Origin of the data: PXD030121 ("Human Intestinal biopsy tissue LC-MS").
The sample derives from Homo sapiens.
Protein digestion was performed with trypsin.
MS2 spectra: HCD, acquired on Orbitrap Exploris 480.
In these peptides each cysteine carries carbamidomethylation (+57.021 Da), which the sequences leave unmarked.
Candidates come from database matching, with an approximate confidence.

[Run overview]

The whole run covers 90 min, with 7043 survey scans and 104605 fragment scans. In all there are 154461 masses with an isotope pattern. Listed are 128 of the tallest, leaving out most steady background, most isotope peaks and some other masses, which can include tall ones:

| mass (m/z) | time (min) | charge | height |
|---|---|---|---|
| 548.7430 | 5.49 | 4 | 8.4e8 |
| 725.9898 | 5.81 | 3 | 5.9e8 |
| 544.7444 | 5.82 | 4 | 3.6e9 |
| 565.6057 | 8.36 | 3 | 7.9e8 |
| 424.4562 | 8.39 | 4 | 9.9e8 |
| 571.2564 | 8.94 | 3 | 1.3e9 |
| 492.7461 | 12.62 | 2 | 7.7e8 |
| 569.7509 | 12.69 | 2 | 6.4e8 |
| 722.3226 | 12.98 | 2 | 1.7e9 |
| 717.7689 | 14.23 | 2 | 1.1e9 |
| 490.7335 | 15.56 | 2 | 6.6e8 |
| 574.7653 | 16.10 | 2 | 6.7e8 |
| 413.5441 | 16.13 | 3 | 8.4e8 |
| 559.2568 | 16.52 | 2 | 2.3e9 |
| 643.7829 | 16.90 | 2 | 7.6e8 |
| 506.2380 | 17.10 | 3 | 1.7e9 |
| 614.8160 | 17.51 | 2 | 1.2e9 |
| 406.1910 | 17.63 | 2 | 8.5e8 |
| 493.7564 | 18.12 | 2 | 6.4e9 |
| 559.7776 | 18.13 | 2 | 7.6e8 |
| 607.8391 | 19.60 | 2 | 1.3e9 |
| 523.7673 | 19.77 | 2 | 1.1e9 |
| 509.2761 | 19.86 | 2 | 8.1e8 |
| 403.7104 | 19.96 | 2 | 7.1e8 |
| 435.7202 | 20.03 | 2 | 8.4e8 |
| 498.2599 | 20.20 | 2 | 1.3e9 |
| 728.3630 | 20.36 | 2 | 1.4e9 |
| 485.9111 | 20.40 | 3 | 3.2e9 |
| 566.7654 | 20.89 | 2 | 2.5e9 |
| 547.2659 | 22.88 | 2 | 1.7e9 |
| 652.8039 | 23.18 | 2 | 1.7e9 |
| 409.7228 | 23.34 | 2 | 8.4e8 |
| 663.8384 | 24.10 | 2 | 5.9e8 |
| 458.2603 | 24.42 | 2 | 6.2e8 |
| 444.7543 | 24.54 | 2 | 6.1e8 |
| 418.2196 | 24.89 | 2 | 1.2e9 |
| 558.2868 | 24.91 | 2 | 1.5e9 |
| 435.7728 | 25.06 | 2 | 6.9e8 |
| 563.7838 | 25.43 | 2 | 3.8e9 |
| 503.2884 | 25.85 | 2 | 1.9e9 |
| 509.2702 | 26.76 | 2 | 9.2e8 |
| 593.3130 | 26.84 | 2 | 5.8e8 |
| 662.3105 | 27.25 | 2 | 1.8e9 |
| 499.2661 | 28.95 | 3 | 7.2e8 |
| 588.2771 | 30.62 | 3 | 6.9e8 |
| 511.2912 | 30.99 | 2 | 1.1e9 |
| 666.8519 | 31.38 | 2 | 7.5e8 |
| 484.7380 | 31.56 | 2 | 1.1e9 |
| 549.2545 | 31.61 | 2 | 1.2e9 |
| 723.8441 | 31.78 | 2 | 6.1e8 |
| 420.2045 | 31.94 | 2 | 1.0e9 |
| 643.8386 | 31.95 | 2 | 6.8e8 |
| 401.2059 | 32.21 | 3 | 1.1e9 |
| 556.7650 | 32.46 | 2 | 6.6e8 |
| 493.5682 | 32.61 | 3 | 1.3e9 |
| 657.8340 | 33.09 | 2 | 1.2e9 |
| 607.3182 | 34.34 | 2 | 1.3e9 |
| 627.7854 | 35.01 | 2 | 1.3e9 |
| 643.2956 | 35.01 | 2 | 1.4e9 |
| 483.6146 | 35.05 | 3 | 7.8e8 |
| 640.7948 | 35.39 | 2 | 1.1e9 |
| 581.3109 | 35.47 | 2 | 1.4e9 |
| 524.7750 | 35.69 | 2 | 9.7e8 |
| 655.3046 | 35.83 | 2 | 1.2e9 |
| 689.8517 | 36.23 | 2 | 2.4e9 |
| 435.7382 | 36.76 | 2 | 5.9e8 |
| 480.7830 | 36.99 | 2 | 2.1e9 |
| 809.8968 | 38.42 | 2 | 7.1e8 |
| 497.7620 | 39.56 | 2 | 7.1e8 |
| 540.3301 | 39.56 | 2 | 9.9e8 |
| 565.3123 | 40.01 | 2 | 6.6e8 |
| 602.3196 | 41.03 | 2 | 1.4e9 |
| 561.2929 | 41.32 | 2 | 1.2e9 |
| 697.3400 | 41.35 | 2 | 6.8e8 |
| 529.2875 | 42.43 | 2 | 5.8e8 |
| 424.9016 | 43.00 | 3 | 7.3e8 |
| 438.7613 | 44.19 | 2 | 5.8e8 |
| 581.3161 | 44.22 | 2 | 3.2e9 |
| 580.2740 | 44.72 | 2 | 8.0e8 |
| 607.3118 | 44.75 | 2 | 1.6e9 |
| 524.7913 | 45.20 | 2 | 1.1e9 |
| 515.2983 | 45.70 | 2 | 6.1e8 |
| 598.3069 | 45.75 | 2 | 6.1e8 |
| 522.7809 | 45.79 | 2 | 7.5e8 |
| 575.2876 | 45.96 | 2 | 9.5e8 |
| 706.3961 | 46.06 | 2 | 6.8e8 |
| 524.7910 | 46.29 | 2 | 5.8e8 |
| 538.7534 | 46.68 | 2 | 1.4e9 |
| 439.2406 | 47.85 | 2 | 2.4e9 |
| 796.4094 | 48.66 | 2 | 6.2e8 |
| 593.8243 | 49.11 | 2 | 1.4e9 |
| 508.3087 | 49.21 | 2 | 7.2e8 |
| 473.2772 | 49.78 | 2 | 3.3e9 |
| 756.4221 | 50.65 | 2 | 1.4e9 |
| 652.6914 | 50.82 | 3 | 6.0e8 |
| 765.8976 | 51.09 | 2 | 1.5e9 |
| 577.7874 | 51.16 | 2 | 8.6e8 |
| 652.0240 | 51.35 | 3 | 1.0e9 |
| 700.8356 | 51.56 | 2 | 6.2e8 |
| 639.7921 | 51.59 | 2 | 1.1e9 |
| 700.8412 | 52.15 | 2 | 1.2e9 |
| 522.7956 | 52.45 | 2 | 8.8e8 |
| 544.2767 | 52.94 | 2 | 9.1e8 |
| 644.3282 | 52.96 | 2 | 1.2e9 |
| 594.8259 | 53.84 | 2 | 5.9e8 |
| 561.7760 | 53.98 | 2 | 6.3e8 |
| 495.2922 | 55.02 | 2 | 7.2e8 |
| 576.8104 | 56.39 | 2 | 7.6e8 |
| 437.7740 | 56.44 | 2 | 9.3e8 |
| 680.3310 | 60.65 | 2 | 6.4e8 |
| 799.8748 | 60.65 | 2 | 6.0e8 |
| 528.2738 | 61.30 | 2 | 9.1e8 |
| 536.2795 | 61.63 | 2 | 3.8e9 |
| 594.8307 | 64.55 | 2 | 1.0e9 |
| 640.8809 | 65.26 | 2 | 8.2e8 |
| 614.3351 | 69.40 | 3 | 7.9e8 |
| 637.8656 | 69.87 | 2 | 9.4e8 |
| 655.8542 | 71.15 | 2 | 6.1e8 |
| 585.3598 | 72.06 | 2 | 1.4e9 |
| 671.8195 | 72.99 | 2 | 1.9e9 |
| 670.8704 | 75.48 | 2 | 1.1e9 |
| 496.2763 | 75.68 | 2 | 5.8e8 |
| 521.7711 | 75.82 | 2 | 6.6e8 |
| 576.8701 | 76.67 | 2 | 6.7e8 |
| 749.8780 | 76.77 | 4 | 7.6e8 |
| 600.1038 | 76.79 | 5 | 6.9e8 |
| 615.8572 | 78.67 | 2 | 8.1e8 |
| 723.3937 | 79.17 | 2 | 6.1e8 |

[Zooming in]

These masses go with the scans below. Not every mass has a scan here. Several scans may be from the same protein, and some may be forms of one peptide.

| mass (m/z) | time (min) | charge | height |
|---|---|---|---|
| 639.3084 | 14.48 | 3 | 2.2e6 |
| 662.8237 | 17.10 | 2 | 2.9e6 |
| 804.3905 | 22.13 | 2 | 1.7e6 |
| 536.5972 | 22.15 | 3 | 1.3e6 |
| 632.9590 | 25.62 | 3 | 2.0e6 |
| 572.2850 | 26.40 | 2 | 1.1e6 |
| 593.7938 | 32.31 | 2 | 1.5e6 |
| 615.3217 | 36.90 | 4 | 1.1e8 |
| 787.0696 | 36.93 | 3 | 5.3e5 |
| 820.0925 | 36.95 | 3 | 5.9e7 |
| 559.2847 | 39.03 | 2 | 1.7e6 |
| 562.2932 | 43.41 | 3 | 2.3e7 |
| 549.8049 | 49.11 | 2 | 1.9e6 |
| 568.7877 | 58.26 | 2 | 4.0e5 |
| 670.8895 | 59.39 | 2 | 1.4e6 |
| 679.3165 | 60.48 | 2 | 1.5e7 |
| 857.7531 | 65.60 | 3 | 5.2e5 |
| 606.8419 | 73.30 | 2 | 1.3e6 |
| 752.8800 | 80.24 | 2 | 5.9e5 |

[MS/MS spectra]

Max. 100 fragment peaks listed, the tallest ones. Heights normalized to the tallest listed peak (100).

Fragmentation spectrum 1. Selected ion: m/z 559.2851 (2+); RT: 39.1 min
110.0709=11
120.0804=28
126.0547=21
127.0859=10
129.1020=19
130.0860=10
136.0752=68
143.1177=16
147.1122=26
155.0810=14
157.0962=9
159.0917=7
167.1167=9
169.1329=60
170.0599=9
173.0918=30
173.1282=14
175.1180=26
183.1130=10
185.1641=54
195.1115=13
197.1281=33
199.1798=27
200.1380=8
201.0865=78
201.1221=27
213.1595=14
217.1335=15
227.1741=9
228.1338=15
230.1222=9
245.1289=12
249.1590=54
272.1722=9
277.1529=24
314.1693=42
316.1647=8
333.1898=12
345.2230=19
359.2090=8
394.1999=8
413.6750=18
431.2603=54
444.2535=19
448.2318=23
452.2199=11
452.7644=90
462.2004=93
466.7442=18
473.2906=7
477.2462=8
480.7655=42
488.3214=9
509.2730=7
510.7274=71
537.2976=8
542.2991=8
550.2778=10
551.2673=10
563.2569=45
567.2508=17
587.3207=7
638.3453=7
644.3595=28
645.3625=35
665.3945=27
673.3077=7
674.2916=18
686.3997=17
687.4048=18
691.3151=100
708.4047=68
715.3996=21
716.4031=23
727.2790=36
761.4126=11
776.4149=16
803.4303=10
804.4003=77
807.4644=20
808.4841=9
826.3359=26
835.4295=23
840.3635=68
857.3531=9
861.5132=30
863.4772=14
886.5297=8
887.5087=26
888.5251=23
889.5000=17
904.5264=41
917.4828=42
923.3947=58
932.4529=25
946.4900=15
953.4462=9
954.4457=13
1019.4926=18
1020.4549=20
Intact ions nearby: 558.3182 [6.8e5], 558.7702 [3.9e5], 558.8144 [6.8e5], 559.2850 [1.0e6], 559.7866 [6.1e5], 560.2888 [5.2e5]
Assignment: AELLQDICR
Assignment confidence: very strong
From: Vimentin-type intermediate filament-associated coiled-coil protein (VMAC, Q2NL98)
Fragment assignments: [(175.12, "y1"), (448.23, "y3"), (563.26, "y4"), (691.32, "y5"), (804.40, "y6"), (917.48, "y7"), (201.09, "b2"), (314.17, "b3"), (673.31, "y5-18"), (674.29, "y5-17"), (537.30, "b5-18"), (173.09, "a2"), (550.28, "precursor-18^2")]

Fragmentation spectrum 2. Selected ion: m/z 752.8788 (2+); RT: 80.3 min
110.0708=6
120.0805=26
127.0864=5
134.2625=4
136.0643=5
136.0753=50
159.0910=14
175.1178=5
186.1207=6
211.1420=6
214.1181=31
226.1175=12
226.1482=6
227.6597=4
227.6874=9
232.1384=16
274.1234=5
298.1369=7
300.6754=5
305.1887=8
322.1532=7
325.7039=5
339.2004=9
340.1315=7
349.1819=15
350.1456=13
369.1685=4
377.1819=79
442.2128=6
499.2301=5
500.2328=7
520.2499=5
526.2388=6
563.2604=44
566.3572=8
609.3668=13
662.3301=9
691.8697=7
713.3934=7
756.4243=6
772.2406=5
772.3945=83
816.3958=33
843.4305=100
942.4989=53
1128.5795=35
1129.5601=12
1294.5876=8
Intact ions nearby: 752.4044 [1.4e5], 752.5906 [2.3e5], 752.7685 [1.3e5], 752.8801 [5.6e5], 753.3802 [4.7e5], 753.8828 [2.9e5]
Assignment: (carb)-GLYWVAPLNTDGR
Assignment confidence: strong
From: Olfactomedin-4 (OLFM4, Q6UX06)
Fragment assignments: [(175.12, "y1"), (232.14, "y2"), (772.39, "y7"), (843.43, "y8"), (942.50, "y9"), (1128.58, "y10"), (214.12, "b2"), (377.18, "b3"), (563.26, "b4"), (662.33, "b5"), (186.12, "a2"), (211.14, "PL internal"), (136.08, "Y immonium"), (159.09, "W immonium")]

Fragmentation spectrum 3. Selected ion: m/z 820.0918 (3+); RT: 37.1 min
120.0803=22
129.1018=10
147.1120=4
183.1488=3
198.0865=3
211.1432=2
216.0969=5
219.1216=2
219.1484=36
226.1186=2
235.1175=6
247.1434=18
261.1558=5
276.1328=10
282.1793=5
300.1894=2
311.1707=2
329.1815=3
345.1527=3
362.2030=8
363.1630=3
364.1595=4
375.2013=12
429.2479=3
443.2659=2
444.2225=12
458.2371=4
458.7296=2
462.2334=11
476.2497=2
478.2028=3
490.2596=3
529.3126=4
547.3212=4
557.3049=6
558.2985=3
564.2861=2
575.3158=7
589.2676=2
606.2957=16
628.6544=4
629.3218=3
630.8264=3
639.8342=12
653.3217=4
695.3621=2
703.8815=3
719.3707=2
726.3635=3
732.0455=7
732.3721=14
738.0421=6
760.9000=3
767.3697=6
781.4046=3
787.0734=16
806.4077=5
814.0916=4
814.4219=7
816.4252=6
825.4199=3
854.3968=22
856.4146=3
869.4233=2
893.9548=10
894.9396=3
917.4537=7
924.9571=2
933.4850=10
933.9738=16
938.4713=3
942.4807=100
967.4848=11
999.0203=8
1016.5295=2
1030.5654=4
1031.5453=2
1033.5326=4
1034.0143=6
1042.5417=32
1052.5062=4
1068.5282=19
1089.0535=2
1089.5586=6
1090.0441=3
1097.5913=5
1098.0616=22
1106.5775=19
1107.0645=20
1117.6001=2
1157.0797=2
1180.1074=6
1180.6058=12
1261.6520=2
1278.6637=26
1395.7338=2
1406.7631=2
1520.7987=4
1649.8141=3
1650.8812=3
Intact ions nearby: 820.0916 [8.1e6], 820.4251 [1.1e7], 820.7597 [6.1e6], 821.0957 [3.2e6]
Assignment: VFQSLPHENKPLTLSNYQTNK
Assignment confidence: very strong
From: Cystatin-B (CSTB, P04080)
Fragment assignments: [(147.11, "y1"), (261.16, "y2"), (362.20, "y3"), (490.26, "y4"), (653.32, "y5"), (767.37, "y6"), (854.40, "y7"), (967.48, "y8"), (1068.53, "y9"), (1278.66, "y11"), (639.83, "y11^2"), (1406.76, "y12"), (703.88, "y12^2"), (1520.80, "y13"), (760.90, "y13^2"), (825.42, "y14^2"), (893.95, "y15^2"), (942.48, "y16^2"), (999.02, "y17^2"), (1042.54, "y18^2"), (1106.58, "y19^2"), (738.04, "y19^3"), (1180.11, "y20^2"), (787.07, "y20^3"), (247.14, "b2"), (375.20, "b3"), (462.23, "b4"), (575.32, "b5"), (938.47, "b8"), (1052.51, "b9"), (1180.61, "b10"), (129.10, "y1-18"), (1261.65, "y11-17"), (695.36, "y12-17^2"), (816.43, "y14-18^2"), (933.49, "y16-18^2"), (933.97, "y16-17^2"), (1033.53, "y18-18^2"), (1034.01, "y18-17^2"), (1098.06, "y19-17^2"), (444.22, "b4-18"), (557.30, "b5-18"), (630.83, "b11-17^2"), (219.15, "a2"), (547.32, "a5"), (814.09, "precursor-18^3"), (814.42, "precursor-17^3"), (183.15, "LP-28 internal"), (198.09, "QS-18 internal"), (211.14, "LP internal"), (216.10, "QS internal"), (235.12, "PH internal"), (276.13, "FQ internal"), (311.17, "QSL-18 internal"), (329.18, "QSL internal"), (345.15, "FQS-18 internal"), (363.16, "FQS internal"), (364.16, "PHE internal"), (476.25, "FQSL internal"), (478.20, "PHEN internal"), (606.30, "PHENK internal"), (120.08, "F immonium")]

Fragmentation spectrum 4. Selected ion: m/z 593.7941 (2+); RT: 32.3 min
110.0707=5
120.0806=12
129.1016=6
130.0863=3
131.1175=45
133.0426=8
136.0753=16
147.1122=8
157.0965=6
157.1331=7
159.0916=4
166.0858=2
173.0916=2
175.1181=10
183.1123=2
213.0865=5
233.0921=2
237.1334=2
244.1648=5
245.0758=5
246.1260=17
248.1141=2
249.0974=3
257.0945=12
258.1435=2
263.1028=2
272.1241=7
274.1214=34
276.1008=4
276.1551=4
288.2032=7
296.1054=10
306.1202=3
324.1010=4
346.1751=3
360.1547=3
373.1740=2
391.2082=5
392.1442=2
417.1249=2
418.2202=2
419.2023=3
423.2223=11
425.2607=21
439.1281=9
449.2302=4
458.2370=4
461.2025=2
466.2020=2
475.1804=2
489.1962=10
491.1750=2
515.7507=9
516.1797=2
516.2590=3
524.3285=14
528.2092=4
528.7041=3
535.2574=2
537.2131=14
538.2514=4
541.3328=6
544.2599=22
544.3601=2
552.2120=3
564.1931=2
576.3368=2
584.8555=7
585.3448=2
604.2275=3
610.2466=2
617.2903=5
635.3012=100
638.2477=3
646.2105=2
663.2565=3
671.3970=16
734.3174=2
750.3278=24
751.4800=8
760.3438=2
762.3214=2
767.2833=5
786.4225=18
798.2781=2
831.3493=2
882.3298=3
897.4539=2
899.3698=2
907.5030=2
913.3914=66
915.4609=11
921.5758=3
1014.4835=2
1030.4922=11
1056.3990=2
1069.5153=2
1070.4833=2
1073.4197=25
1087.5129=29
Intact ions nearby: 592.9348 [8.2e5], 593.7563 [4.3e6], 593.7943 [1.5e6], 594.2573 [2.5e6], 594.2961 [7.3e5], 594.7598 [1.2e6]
Assignment: VGDEDFVHLR
Assignment confidence: very strong
From: Cystatin-B (CSTB, P04080)
Fragment assignments: [(175.12, "y1"), (288.20, "y2"), (425.26, "y3"), (524.33, "y4"), (671.40, "y5"), (786.42, "y6"), (915.46, "y7"), (458.24, "y7^2"), (1030.49, "y8"), (515.75, "y8^2"), (1087.51, "y9"), (544.26, "y9^2"), (157.10, "b2"), (272.12, "b3"), (663.26, "b6"), (762.32, "b7"), (897.45, "y7-18"), (449.23, "y7-18^2"), (1070.48, "y9-17"), (535.26, "y9-18^2"), (129.10, "a2"), (392.14, "EDF internal"), (417.12, "GDED internal"), (110.07, "H immonium"), (120.08, "F immonium")]

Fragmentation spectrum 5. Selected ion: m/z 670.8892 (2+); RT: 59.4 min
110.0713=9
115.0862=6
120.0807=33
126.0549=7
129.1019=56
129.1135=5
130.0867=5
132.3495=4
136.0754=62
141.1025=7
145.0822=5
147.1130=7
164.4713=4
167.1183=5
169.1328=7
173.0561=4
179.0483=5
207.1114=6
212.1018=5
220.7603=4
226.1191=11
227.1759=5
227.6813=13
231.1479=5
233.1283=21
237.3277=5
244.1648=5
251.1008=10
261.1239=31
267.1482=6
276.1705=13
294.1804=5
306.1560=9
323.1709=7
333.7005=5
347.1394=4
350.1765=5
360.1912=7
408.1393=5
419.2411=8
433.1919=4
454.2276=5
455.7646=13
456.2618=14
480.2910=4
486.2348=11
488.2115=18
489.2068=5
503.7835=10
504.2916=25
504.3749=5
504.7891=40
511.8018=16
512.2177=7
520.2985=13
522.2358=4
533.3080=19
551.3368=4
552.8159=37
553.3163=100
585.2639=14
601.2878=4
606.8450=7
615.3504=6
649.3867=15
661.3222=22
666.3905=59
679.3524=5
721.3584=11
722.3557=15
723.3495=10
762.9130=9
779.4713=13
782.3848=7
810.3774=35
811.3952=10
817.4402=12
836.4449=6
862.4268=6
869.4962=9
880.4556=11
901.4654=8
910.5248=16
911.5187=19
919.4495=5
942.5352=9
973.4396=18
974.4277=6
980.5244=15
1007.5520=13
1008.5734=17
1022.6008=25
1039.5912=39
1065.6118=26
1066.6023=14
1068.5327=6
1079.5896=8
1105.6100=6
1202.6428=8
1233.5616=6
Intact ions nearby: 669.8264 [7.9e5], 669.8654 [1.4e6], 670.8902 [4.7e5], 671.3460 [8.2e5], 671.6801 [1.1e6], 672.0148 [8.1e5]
Assignment: KFPVFK(carb)AVSFK
Assignment confidence: weak
From: Cystatin-B (CSTB, P04080), if the peptide is right
Fragment assignments: [(147.11, "y1"), (294.18, "y2"), (480.29, "y4"), (869.50, "y7"), (1065.61, "y9"), (533.31, "y9^2"), (606.85, "y10^2"), (276.17, "b2"), (129.10, "y1-18"), (130.09, "y1-17"), (120.08, "F immonium")]

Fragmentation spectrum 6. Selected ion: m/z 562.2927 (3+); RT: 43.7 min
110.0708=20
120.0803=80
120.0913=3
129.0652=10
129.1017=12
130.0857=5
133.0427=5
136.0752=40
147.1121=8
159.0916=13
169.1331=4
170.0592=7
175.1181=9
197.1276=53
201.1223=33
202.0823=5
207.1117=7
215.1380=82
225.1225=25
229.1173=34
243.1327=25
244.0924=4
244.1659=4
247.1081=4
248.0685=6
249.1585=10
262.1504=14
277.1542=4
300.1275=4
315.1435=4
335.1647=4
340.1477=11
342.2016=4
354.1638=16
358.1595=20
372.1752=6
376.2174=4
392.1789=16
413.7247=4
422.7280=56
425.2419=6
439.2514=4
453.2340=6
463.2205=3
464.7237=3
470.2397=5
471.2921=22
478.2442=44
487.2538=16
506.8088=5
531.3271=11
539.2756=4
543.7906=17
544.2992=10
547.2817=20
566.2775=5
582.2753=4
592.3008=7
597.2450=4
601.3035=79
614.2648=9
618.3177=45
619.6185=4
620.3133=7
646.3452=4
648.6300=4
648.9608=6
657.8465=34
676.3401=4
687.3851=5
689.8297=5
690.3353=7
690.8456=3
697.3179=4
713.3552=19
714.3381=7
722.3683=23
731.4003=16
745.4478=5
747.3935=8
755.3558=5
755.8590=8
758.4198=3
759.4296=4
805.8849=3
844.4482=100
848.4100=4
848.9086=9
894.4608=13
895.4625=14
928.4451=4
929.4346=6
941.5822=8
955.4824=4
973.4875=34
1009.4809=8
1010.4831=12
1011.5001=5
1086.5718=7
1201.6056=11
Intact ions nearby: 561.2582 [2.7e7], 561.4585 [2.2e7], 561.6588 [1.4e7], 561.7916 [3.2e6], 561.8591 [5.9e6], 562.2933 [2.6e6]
Assignment: QIELDLNRTFPN(-nh3)NK
Assignment confidence: very weak
Runners-up: QIELDLNRTFPNN(-nh3)K - very weak; QIELDLN(-nh3)RTFPNNK - very weak
From: TBC1 domain family member 2A (TBC1D2, Q9BYX2), if the peptide is right
Fragment assignments, taking the likeliest candidate: [(147.11, "y1"), (973.49, "y8"), (487.25, "y8^2"), (1086.57, "y9"), (543.79, "y9^2"), (1201.61, "y10"), (601.30, "y10^2"), (657.85, "y11^2"), (722.37, "y12^2"), (129.10, "y1-18"), (130.09, "y1-17"), (955.48, "y8-18"), (478.24, "y8-18^2"), (592.30, "y10-18^2"), (713.36, "y12-18^2"), (225.12, "b2-17"), (354.16, "b3-17"), (582.28, "b5-17"), (342.20, "LDL internal"), (358.16, "ELD internal"), (120.08, "F immonium")]

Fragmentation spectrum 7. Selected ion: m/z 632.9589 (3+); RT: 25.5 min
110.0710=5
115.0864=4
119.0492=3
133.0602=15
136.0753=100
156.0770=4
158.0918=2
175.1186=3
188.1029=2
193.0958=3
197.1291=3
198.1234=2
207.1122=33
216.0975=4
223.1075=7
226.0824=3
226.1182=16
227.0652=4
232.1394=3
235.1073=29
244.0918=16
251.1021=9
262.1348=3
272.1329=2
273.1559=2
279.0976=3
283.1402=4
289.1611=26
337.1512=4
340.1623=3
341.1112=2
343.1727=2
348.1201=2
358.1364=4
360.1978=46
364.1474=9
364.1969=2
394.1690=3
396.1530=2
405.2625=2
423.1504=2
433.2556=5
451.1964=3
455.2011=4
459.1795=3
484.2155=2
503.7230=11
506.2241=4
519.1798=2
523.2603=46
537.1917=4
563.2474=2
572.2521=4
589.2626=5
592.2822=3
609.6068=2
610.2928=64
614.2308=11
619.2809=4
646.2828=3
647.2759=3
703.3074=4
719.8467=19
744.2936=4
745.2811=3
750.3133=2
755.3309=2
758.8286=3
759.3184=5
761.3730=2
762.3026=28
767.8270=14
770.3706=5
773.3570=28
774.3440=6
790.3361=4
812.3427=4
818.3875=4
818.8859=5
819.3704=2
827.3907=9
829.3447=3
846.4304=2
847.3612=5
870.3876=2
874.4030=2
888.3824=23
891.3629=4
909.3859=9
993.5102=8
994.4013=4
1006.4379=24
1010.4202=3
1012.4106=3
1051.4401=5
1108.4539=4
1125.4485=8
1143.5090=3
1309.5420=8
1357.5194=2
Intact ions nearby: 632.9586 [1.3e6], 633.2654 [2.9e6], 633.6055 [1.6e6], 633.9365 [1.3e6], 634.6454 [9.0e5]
Assignment: DQNTPVVHPPPTPGSCGH
Assignment confidence: very strong
From: Olfactomedin-4 (OLFM4, Q6UX06)
Fragment assignments: [(156.08, "y1"), (614.23, "y6"), (812.34, "y8"), (909.39, "y9"), (455.20, "y9^2"), (1006.44, "y10"), (503.72, "y10^2"), (1143.51, "y11"), (572.25, "y11^2"), (719.85, "y14^2"), (770.37, "y15^2"), (827.39, "y16^2"), (244.09, "b2"), (358.14, "b3"), (459.18, "b4"), (563.25, "y11-18^2"), (761.37, "y15-18^2"), (818.39, "y16-18^2"), (818.89, "y16-17^2"), (226.08, "b2-18"), (227.07, "b2-17"), (341.11, "b3-17"), (874.40, "b8-17"), (216.10, "a2"), (110.07, "H immonium")]

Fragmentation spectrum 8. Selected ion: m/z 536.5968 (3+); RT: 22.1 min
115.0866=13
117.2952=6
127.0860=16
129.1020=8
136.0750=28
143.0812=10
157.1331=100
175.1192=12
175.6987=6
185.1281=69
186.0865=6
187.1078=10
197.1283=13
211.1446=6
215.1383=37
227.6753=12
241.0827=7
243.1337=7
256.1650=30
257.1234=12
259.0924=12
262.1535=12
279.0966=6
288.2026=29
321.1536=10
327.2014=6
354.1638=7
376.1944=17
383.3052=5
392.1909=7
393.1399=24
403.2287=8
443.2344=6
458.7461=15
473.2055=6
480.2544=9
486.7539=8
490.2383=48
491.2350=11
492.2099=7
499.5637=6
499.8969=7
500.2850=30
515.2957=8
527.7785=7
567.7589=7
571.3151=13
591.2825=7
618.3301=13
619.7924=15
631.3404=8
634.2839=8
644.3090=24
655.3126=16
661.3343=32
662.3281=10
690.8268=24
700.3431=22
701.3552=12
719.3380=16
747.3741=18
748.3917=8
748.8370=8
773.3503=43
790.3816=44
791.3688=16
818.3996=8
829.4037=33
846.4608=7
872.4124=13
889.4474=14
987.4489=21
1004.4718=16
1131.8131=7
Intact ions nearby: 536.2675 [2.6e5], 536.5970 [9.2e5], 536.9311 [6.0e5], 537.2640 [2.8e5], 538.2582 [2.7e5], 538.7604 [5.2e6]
Assignment: ALAAGGYDVEK(carb)NNSR
Assignment confidence: strong
From: Histone H1.5 (H1-5, P16401)
Fragment assignments: [(175.12, "y1"), (262.15, "y2"), (376.19, "y3"), (490.24, "y4"), (661.33, "y5"), (790.38, "y6"), (889.45, "y7"), (1004.47, "y8"), (185.13, "b2"), (256.17, "b3"), (327.20, "b4"), (719.34, "b8"), (818.40, "b9"), (473.21, "y4-17"), (644.31, "y5-17"), (773.35, "y6-17"), (872.41, "y7-17"), (987.45, "y8-17"), (157.13, "a2"), (115.09, "AA-28 internal"), (143.08, "AA internal"), (186.09, "AGG internal"), (257.12, "AAGG internal"), (279.10, "YD internal"), (393.14, "GGYD internal"), (136.08, "Y immonium")]

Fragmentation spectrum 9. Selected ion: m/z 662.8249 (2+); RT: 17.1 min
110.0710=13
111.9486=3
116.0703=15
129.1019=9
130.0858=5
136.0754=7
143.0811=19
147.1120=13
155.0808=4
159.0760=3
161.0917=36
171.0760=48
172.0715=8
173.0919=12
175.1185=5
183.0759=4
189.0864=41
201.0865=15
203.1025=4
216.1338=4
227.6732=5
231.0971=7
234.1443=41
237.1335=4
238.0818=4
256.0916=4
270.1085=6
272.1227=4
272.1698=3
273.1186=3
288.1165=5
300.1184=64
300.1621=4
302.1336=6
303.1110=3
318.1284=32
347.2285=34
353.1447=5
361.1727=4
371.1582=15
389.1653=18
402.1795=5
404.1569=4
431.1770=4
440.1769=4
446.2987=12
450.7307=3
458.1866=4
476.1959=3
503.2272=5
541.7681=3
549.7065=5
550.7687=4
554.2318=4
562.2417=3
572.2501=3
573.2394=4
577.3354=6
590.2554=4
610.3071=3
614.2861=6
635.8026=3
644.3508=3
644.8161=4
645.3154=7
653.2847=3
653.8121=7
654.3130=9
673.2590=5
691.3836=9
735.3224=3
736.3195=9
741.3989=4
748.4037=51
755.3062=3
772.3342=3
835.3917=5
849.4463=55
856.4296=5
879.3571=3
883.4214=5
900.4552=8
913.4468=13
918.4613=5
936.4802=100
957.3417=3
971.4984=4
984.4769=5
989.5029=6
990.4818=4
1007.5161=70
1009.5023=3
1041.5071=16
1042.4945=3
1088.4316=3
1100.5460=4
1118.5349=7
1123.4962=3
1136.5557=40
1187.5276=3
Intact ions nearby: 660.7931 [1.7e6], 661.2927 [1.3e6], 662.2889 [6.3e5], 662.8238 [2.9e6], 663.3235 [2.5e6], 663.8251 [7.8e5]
Assignment: STEASTGNMVISK
Assignment confidence: very strong
From: Olfactomedin-4 (OLFM4, Q6UX06)
Fragment assignments: [(147.11, "y1"), (234.14, "y2"), (347.23, "y3"), (446.30, "y4"), (577.34, "y5"), (691.38, "y6"), (748.40, "y7"), (849.45, "y8"), (936.48, "y9"), (1007.52, "y10"), (1136.56, "y11"), (189.09, "b2"), (318.13, "b3"), (389.17, "b4"), (476.20, "b5"), (879.36, "b9"), (129.10, "y1-18"), (130.09, "y1-17"), (216.13, "y2-18"), (918.46, "y9-18"), (989.50, "y10-18"), (990.48, "y10-17"), (610.31, "y12-18^2"), (171.08, "b2-18"), (300.12, "b3-18"), (371.16, "b4-18"), (458.19, "b5-18"), (161.09, "a2"), (361.17, "a4"), (653.81, "precursor-18^2"), (654.31, "precursor-17^2"), (159.08, "AS internal"), (172.07, "GN internal"), (173.09, "EA-28 internal"), (183.08, "EA-18 internal"), (201.09, "EA internal"), (203.10, "TE-28 internal"), (231.10, "TE internal"), (270.11, "EAS-18 internal"), (273.12, "TGN internal"), (288.12, "EAS internal"), (302.13, "TEA internal"), (303.11, "GNM internal"), (402.18, "GNMV internal"), (404.16, "TGNM internal")]

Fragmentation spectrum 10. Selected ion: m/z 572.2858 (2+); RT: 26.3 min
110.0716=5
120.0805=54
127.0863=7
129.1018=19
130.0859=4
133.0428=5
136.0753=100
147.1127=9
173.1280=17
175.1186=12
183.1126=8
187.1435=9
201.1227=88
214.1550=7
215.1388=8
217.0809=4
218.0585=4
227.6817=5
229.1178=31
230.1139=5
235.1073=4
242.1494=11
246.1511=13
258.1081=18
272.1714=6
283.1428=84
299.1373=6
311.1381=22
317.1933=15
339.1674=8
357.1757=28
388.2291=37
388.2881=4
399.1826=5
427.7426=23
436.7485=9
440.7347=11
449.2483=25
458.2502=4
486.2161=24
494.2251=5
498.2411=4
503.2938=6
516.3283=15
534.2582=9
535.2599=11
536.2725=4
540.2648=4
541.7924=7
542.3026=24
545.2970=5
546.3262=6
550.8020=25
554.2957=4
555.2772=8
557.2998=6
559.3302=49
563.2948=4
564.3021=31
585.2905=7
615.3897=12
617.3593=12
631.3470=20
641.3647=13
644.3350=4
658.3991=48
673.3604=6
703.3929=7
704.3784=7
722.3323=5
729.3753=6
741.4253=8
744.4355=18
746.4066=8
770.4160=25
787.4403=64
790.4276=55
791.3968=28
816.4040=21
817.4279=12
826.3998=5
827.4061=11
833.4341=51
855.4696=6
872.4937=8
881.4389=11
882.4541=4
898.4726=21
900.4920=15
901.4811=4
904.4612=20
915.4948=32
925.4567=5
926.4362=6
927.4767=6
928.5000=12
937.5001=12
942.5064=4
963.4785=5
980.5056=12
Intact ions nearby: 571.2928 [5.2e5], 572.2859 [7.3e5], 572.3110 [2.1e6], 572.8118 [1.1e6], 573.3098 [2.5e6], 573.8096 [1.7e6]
Assignment: YFSEADK(carb)IK
Assignment confidence: moderate
From: Inosine-5'-monophosphate dehydrogenase 2 (IMPDH2, P12268), if the peptide is right
Fragment assignments: [(147.11, "y1"), (546.33, "y4"), (617.36, "y5"), (746.41, "y6"), (833.43, "y7"), (980.51, "y8"), (311.14, "b2"), (129.10, "y1-18"), (130.09, "y1-17"), (729.38, "y6-17"), (816.40, "y7-17"), (963.48, "y8-17"), (283.14, "a2"), (120.08, "F immonium"), (136.08, "Y immonium")]

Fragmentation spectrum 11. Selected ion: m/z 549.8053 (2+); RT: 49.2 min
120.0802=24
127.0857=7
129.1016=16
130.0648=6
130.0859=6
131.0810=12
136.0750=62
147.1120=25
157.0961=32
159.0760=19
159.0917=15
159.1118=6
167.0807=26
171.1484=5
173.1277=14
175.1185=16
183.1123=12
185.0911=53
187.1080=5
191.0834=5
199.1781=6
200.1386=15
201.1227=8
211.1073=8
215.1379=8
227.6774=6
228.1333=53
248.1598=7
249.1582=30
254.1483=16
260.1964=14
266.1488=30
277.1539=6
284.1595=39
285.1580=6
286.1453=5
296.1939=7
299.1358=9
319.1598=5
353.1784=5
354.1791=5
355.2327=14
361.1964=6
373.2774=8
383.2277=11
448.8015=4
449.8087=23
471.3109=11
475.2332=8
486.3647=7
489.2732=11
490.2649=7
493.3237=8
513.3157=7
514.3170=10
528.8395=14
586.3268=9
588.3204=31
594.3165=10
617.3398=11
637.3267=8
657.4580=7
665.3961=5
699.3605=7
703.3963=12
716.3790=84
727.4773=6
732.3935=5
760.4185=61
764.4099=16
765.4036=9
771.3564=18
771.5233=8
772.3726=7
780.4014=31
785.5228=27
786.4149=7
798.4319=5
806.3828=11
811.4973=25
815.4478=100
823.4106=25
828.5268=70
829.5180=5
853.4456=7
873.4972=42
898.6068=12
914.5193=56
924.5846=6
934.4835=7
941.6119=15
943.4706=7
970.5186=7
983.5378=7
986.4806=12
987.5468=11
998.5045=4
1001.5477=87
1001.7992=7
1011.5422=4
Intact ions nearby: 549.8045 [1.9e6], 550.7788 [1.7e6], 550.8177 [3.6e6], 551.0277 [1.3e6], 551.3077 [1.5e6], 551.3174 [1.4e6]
Assignment: PSVVQLNWR
Assignment confidence: very strong
From: Olfactomedin-4 (OLFM4, Q6UX06)
Fragment assignments: [(175.12, "y1"), (361.20, "y2"), (475.23, "y3"), (588.32, "y4"), (716.38, "y5"), (815.45, "y6"), (914.52, "y7"), (1001.55, "y8"), (185.09, "b2"), (284.16, "b3"), (383.23, "b4"), (699.36, "y5-17"), (983.54, "y8-18"), (167.08, "b2-18"), (266.15, "b3-18"), (157.10, "a2"), (355.23, "a4"), (159.09, "W immonium")]

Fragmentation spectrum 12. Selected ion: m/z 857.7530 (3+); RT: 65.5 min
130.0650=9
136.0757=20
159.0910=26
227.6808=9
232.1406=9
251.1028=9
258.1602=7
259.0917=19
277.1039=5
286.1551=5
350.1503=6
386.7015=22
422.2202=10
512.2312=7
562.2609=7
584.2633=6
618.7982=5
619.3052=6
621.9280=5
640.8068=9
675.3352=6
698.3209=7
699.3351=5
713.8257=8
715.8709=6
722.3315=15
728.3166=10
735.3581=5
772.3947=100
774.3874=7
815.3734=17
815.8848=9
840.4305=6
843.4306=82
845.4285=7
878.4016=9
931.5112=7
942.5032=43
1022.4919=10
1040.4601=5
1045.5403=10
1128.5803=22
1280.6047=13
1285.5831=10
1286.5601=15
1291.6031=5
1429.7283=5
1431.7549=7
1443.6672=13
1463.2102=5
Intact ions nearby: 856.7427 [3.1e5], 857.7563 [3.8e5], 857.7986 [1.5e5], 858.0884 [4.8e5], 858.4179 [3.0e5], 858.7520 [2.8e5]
Assignment: DYSPQHPNK(carb)GLYWVAPLNTDGR
Assignment confidence: very weak
From: Olfactomedin-4 (OLFM4, Q6UX06), if the peptide is right
Fragment assignments: [(232.14, "y2"), (562.26, "y5"), (772.39, "y7"), (386.70, "y7^2"), (843.43, "y8"), (422.22, "y8^2"), (942.50, "y9"), (1128.58, "y10"), (584.26, "b10^2"), (1280.60, "b11"), (640.81, "b11^2"), (1443.67, "b12"), (722.33, "b12^2"), (815.37, "b13^2"), (713.83, "b12-17^2"), (251.10, "a2"), (258.16, "WV-28 internal"), (286.16, "WV internal"), (350.15, "YW internal"), (136.08, "Y immonium"), (159.09, "W immonium")]

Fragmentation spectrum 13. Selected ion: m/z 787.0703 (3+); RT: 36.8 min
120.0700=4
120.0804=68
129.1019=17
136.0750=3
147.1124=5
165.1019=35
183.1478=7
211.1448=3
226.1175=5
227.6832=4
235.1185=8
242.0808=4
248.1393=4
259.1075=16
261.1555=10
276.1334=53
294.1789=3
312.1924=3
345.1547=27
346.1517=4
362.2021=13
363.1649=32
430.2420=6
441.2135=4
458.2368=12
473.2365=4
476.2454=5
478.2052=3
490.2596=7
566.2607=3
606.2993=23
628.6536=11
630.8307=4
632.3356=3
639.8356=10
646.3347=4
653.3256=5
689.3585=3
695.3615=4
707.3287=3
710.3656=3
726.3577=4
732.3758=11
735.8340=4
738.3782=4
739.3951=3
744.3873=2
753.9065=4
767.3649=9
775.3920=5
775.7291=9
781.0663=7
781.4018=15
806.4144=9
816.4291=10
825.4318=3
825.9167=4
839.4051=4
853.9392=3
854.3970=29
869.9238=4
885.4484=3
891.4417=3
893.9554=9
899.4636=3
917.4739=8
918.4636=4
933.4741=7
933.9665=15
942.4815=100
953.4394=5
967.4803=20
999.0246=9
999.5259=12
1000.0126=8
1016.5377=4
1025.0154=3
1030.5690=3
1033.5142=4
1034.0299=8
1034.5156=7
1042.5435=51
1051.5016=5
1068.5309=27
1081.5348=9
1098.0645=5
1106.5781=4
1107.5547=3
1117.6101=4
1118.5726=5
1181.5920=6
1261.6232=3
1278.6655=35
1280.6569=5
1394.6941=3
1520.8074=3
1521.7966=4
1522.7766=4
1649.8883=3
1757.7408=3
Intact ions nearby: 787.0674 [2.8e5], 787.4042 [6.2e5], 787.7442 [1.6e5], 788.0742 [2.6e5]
Relative to scan 3, the neutral mass is about 99.06 Da lighter. The two peak together, so the shorter may have broken off the longer in the ion source. The peaks in common include scan 3's y11^2, y13, y14^2, y15^2, y16^2, y17^2, y18^2 and y19^2. Shifted by that mass: that scan's b3 to 276.13 (b2 here), b4 to 363.16 (b3 here), b5 to 476.25 (b4 here), b8 to 839.41 (b7 here), b9 to 953.44 (b8 here).
Assignment: FQSLPHENKPLTLSNYQTNK
Assignment confidence: very strong
From: Cystatin-B (CSTB, P04080)
Fragment assignments: [(147.11, "y1"), (261.16, "y2"), (362.20, "y3"), (490.26, "y4"), (653.33, "y5"), (767.36, "y6"), (854.40, "y7"), (967.48, "y8"), (1068.53, "y9"), (1278.67, "y11"), (639.84, "y11^2"), (1520.81, "y13"), (825.43, "y14^2"), (893.96, "y15^2"), (942.48, "y16^2"), (999.02, "y17^2"), (1042.54, "y18^2"), (1106.58, "y19^2"), (276.13, "b2"), (363.16, "b3"), (476.25, "b4"), (710.37, "b6"), (839.41, "b7"), (953.44, "b8"), (1081.53, "b9"), (646.33, "b11^2"), (853.94, "b15^2"), (129.10, "y1-18"), (473.24, "y4-17"), (1051.50, "y9-17"), (1261.62, "y11-17"), (630.83, "y11-18^2"), (695.36, "y12-17^2"), (816.43, "y14-18^2"), (885.45, "y15-17^2"), (933.47, "y16-18^2"), (933.97, "y16-17^2"), (1034.03, "y18-17^2"), (259.11, "b2-17"), (345.15, "b3-18"), (458.24, "b4-18"), (248.14, "a2"), (781.07, "precursor-18^3"), (781.40, "precursor-17^3"), (183.15, "LP-28 internal"), (211.14, "LP internal"), (235.12, "PH internal"), (294.18, "PLT-18 internal"), (312.19, "PLT internal"), (478.21, "PHEN internal"), (606.30, "PHENK internal"), (120.08, "F immonium"), (136.08, "Y immonium"), (999.53, "y17^2 iso1")]

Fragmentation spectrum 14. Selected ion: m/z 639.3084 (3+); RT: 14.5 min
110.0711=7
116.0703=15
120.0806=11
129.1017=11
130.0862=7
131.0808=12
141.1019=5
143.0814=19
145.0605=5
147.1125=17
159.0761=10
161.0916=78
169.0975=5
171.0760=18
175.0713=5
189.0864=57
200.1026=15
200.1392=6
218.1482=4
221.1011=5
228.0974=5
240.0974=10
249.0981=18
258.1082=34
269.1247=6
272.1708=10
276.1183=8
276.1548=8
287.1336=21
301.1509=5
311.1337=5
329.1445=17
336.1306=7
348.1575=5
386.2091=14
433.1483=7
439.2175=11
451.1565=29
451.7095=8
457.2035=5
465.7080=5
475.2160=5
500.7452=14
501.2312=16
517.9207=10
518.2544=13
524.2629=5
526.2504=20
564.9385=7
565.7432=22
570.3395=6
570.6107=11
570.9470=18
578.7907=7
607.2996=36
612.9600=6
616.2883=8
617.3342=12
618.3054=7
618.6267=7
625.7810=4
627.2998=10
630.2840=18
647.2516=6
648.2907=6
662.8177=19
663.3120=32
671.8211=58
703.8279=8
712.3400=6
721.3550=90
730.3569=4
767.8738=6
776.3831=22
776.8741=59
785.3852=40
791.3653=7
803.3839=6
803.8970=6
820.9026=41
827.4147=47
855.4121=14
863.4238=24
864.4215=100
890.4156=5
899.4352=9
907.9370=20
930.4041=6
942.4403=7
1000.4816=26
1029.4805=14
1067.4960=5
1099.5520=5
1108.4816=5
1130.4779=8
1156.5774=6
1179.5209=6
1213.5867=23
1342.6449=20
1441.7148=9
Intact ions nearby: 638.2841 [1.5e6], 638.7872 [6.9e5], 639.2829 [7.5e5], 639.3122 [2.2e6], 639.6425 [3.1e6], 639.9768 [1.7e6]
Assignment: TSSAQVEGGVHSLHSYEK
Assignment confidence: very strong
From: Inosine-5'-monophosphate dehydrogenase 2 (IMPDH2, P12268)
Fragment assignments: [(147.11, "y1"), (276.15, "y2"), (439.22, "y3"), (526.25, "y4"), (663.31, "y5"), (863.42, "y7"), (1000.48, "y8"), (500.75, "y8^2"), (1099.55, "y9"), (1156.58, "y10"), (578.79, "y10^2"), (1213.59, "y11"), (607.30, "y11^2"), (1342.64, "y12"), (671.82, "y12^2"), (1441.71, "y13"), (721.36, "y13^2"), (785.39, "y14^2"), (864.42, "y16^2"), (907.94, "y17^2"), (189.09, "b2"), (276.12, "b3"), (475.22, "b5"), (129.10, "y1-18"), (130.09, "y1-17"), (662.82, "y12-18^2"), (776.87, "y14-17^2"), (855.41, "y16-18^2"), (171.08, "b2-18"), (258.11, "b3-18"), (329.14, "b4-18"), (457.20, "b5-18"), (618.31, "b13-18^2"), (161.09, "a2"), (131.08, "SA-28 internal"), (159.08, "SA internal"), (175.07, "SS internal"), (200.10, "AQ internal"), (269.12, "SAQ-18 internal"), (287.13, "SAQ internal"), (110.07, "H immonium")]

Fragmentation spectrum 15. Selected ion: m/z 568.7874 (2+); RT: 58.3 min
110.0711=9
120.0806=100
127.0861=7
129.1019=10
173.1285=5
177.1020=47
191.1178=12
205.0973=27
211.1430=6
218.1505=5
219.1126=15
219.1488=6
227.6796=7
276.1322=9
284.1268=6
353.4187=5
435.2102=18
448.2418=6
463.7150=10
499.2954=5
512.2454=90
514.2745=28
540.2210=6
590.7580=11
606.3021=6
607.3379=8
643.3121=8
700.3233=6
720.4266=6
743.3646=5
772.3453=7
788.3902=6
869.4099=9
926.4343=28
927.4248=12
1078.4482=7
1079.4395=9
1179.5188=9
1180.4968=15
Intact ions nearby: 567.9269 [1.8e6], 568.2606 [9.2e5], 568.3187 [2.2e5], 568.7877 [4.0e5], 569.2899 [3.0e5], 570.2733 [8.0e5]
Assignment: LPGPEEPGGQR
Assignment confidence: very strong
From: Nestin (NES, P48681)
Fragment assignments: [(514.27, "y5"), (643.31, "y6"), (772.35, "y7"), (869.41, "y8"), (435.21, "y8^2"), (926.43, "y9"), (463.72, "y9^2"), (512.25, "y10^2"), (211.14, "b2")]

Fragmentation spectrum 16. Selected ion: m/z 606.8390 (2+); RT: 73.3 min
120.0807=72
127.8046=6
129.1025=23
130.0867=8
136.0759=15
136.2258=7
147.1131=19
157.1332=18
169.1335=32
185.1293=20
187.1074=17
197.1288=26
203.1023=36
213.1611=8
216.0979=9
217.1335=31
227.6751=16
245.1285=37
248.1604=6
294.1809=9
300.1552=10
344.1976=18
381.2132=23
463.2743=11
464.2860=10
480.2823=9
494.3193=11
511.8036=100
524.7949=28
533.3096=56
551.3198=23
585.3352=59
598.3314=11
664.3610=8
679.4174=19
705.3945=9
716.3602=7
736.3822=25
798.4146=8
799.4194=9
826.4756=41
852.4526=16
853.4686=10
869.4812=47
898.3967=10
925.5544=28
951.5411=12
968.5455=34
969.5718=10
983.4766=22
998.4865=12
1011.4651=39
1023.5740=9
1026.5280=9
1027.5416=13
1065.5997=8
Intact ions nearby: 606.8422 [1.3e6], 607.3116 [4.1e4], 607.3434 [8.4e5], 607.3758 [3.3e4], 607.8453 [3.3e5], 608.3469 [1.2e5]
Assignment: FPVFK(carb)AVSFK
Assignment confidence: strong
From: Cystatin-B (CSTB, P04080)
Fragment assignments: [(147.11, "y1"), (294.18, "y2"), (381.21, "y3"), (480.28, "y4"), (551.32, "y5"), (869.48, "y7"), (968.55, "y8"), (1065.60, "y9"), (533.31, "y9^2"), (245.13, "b2"), (344.20, "b3"), (129.10, "y1-18"), (130.09, "y1-17"), (705.39, "y6-17"), (852.45, "y7-17"), (951.54, "y8-17"), (524.79, "y9-17^2"), (217.13, "a2"), (598.33, "precursor-17^2"), (120.08, "F immonium")]

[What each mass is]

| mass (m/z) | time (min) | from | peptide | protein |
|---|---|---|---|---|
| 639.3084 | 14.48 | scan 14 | TSSAQVEGGVHSLHSYEK | IMPDH2 |
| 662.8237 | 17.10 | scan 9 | STEASTGNMVISK | OLFM4 |
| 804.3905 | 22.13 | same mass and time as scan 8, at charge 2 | ALAAGGYDVEK(carb)NNSR | H1-5 |
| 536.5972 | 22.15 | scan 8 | ALAAGGYDVEK(carb)NNSR | H1-5 |
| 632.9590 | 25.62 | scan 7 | DQNTPVVHPPPTPGSCGH | OLFM4 |
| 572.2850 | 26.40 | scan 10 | YFSEADK(carb)IK (uncertain) | IMPDH2, if the peptide is right |
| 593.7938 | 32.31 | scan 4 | VGDEDFVHLR | CSTB |
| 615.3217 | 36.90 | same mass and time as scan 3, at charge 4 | VFQSLPHENKPLTLSNYQTNK | CSTB |
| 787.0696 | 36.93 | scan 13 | FQSLPHENKPLTLSNYQTNK | CSTB |
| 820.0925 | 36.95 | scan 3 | VFQSLPHENKPLTLSNYQTNK | CSTB |
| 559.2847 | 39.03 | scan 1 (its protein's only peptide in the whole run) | AELLQDICR | VMAC (rests on one peptide) |
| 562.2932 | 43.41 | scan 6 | QIELDLNRTFPN(-nh3)NK (only a guess) | TBC1D2, if the peptide is right |
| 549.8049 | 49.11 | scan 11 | PSVVQLNWR | OLFM4 |
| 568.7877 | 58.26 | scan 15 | LPGPEEPGGQR | NES |
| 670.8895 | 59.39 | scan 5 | KFPVFK(carb)AVSFK (only a guess) | CSTB, if the peptide is right |
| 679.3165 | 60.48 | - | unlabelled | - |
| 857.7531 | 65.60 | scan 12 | DYSPQHPNK(carb)GLYWVAPLNTDGR (only a guess) | OLFM4, if the peptide is right |
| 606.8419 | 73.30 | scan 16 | FPVFK(carb)AVSFK | CSTB |
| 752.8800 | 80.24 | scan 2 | (carb)-GLYWVAPLNTDGR | OLFM4 |

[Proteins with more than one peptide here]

- Scans 2, 7, 9 and 11: 4 peptides of Olfactomedin-4 (OLFM4, Q6UX06). These scans cover residues 231-248, 257-265, 286-298 and 397-409 of its 510 residues. Scan 12 may belong here too.
- Scans 3, 4, 13 and 16: 4 peptides of Cystatin-B (CSTB, P04080). These scans cover residues 35-44 and 59-89 of its 98 residues. Scan 5 may belong here too.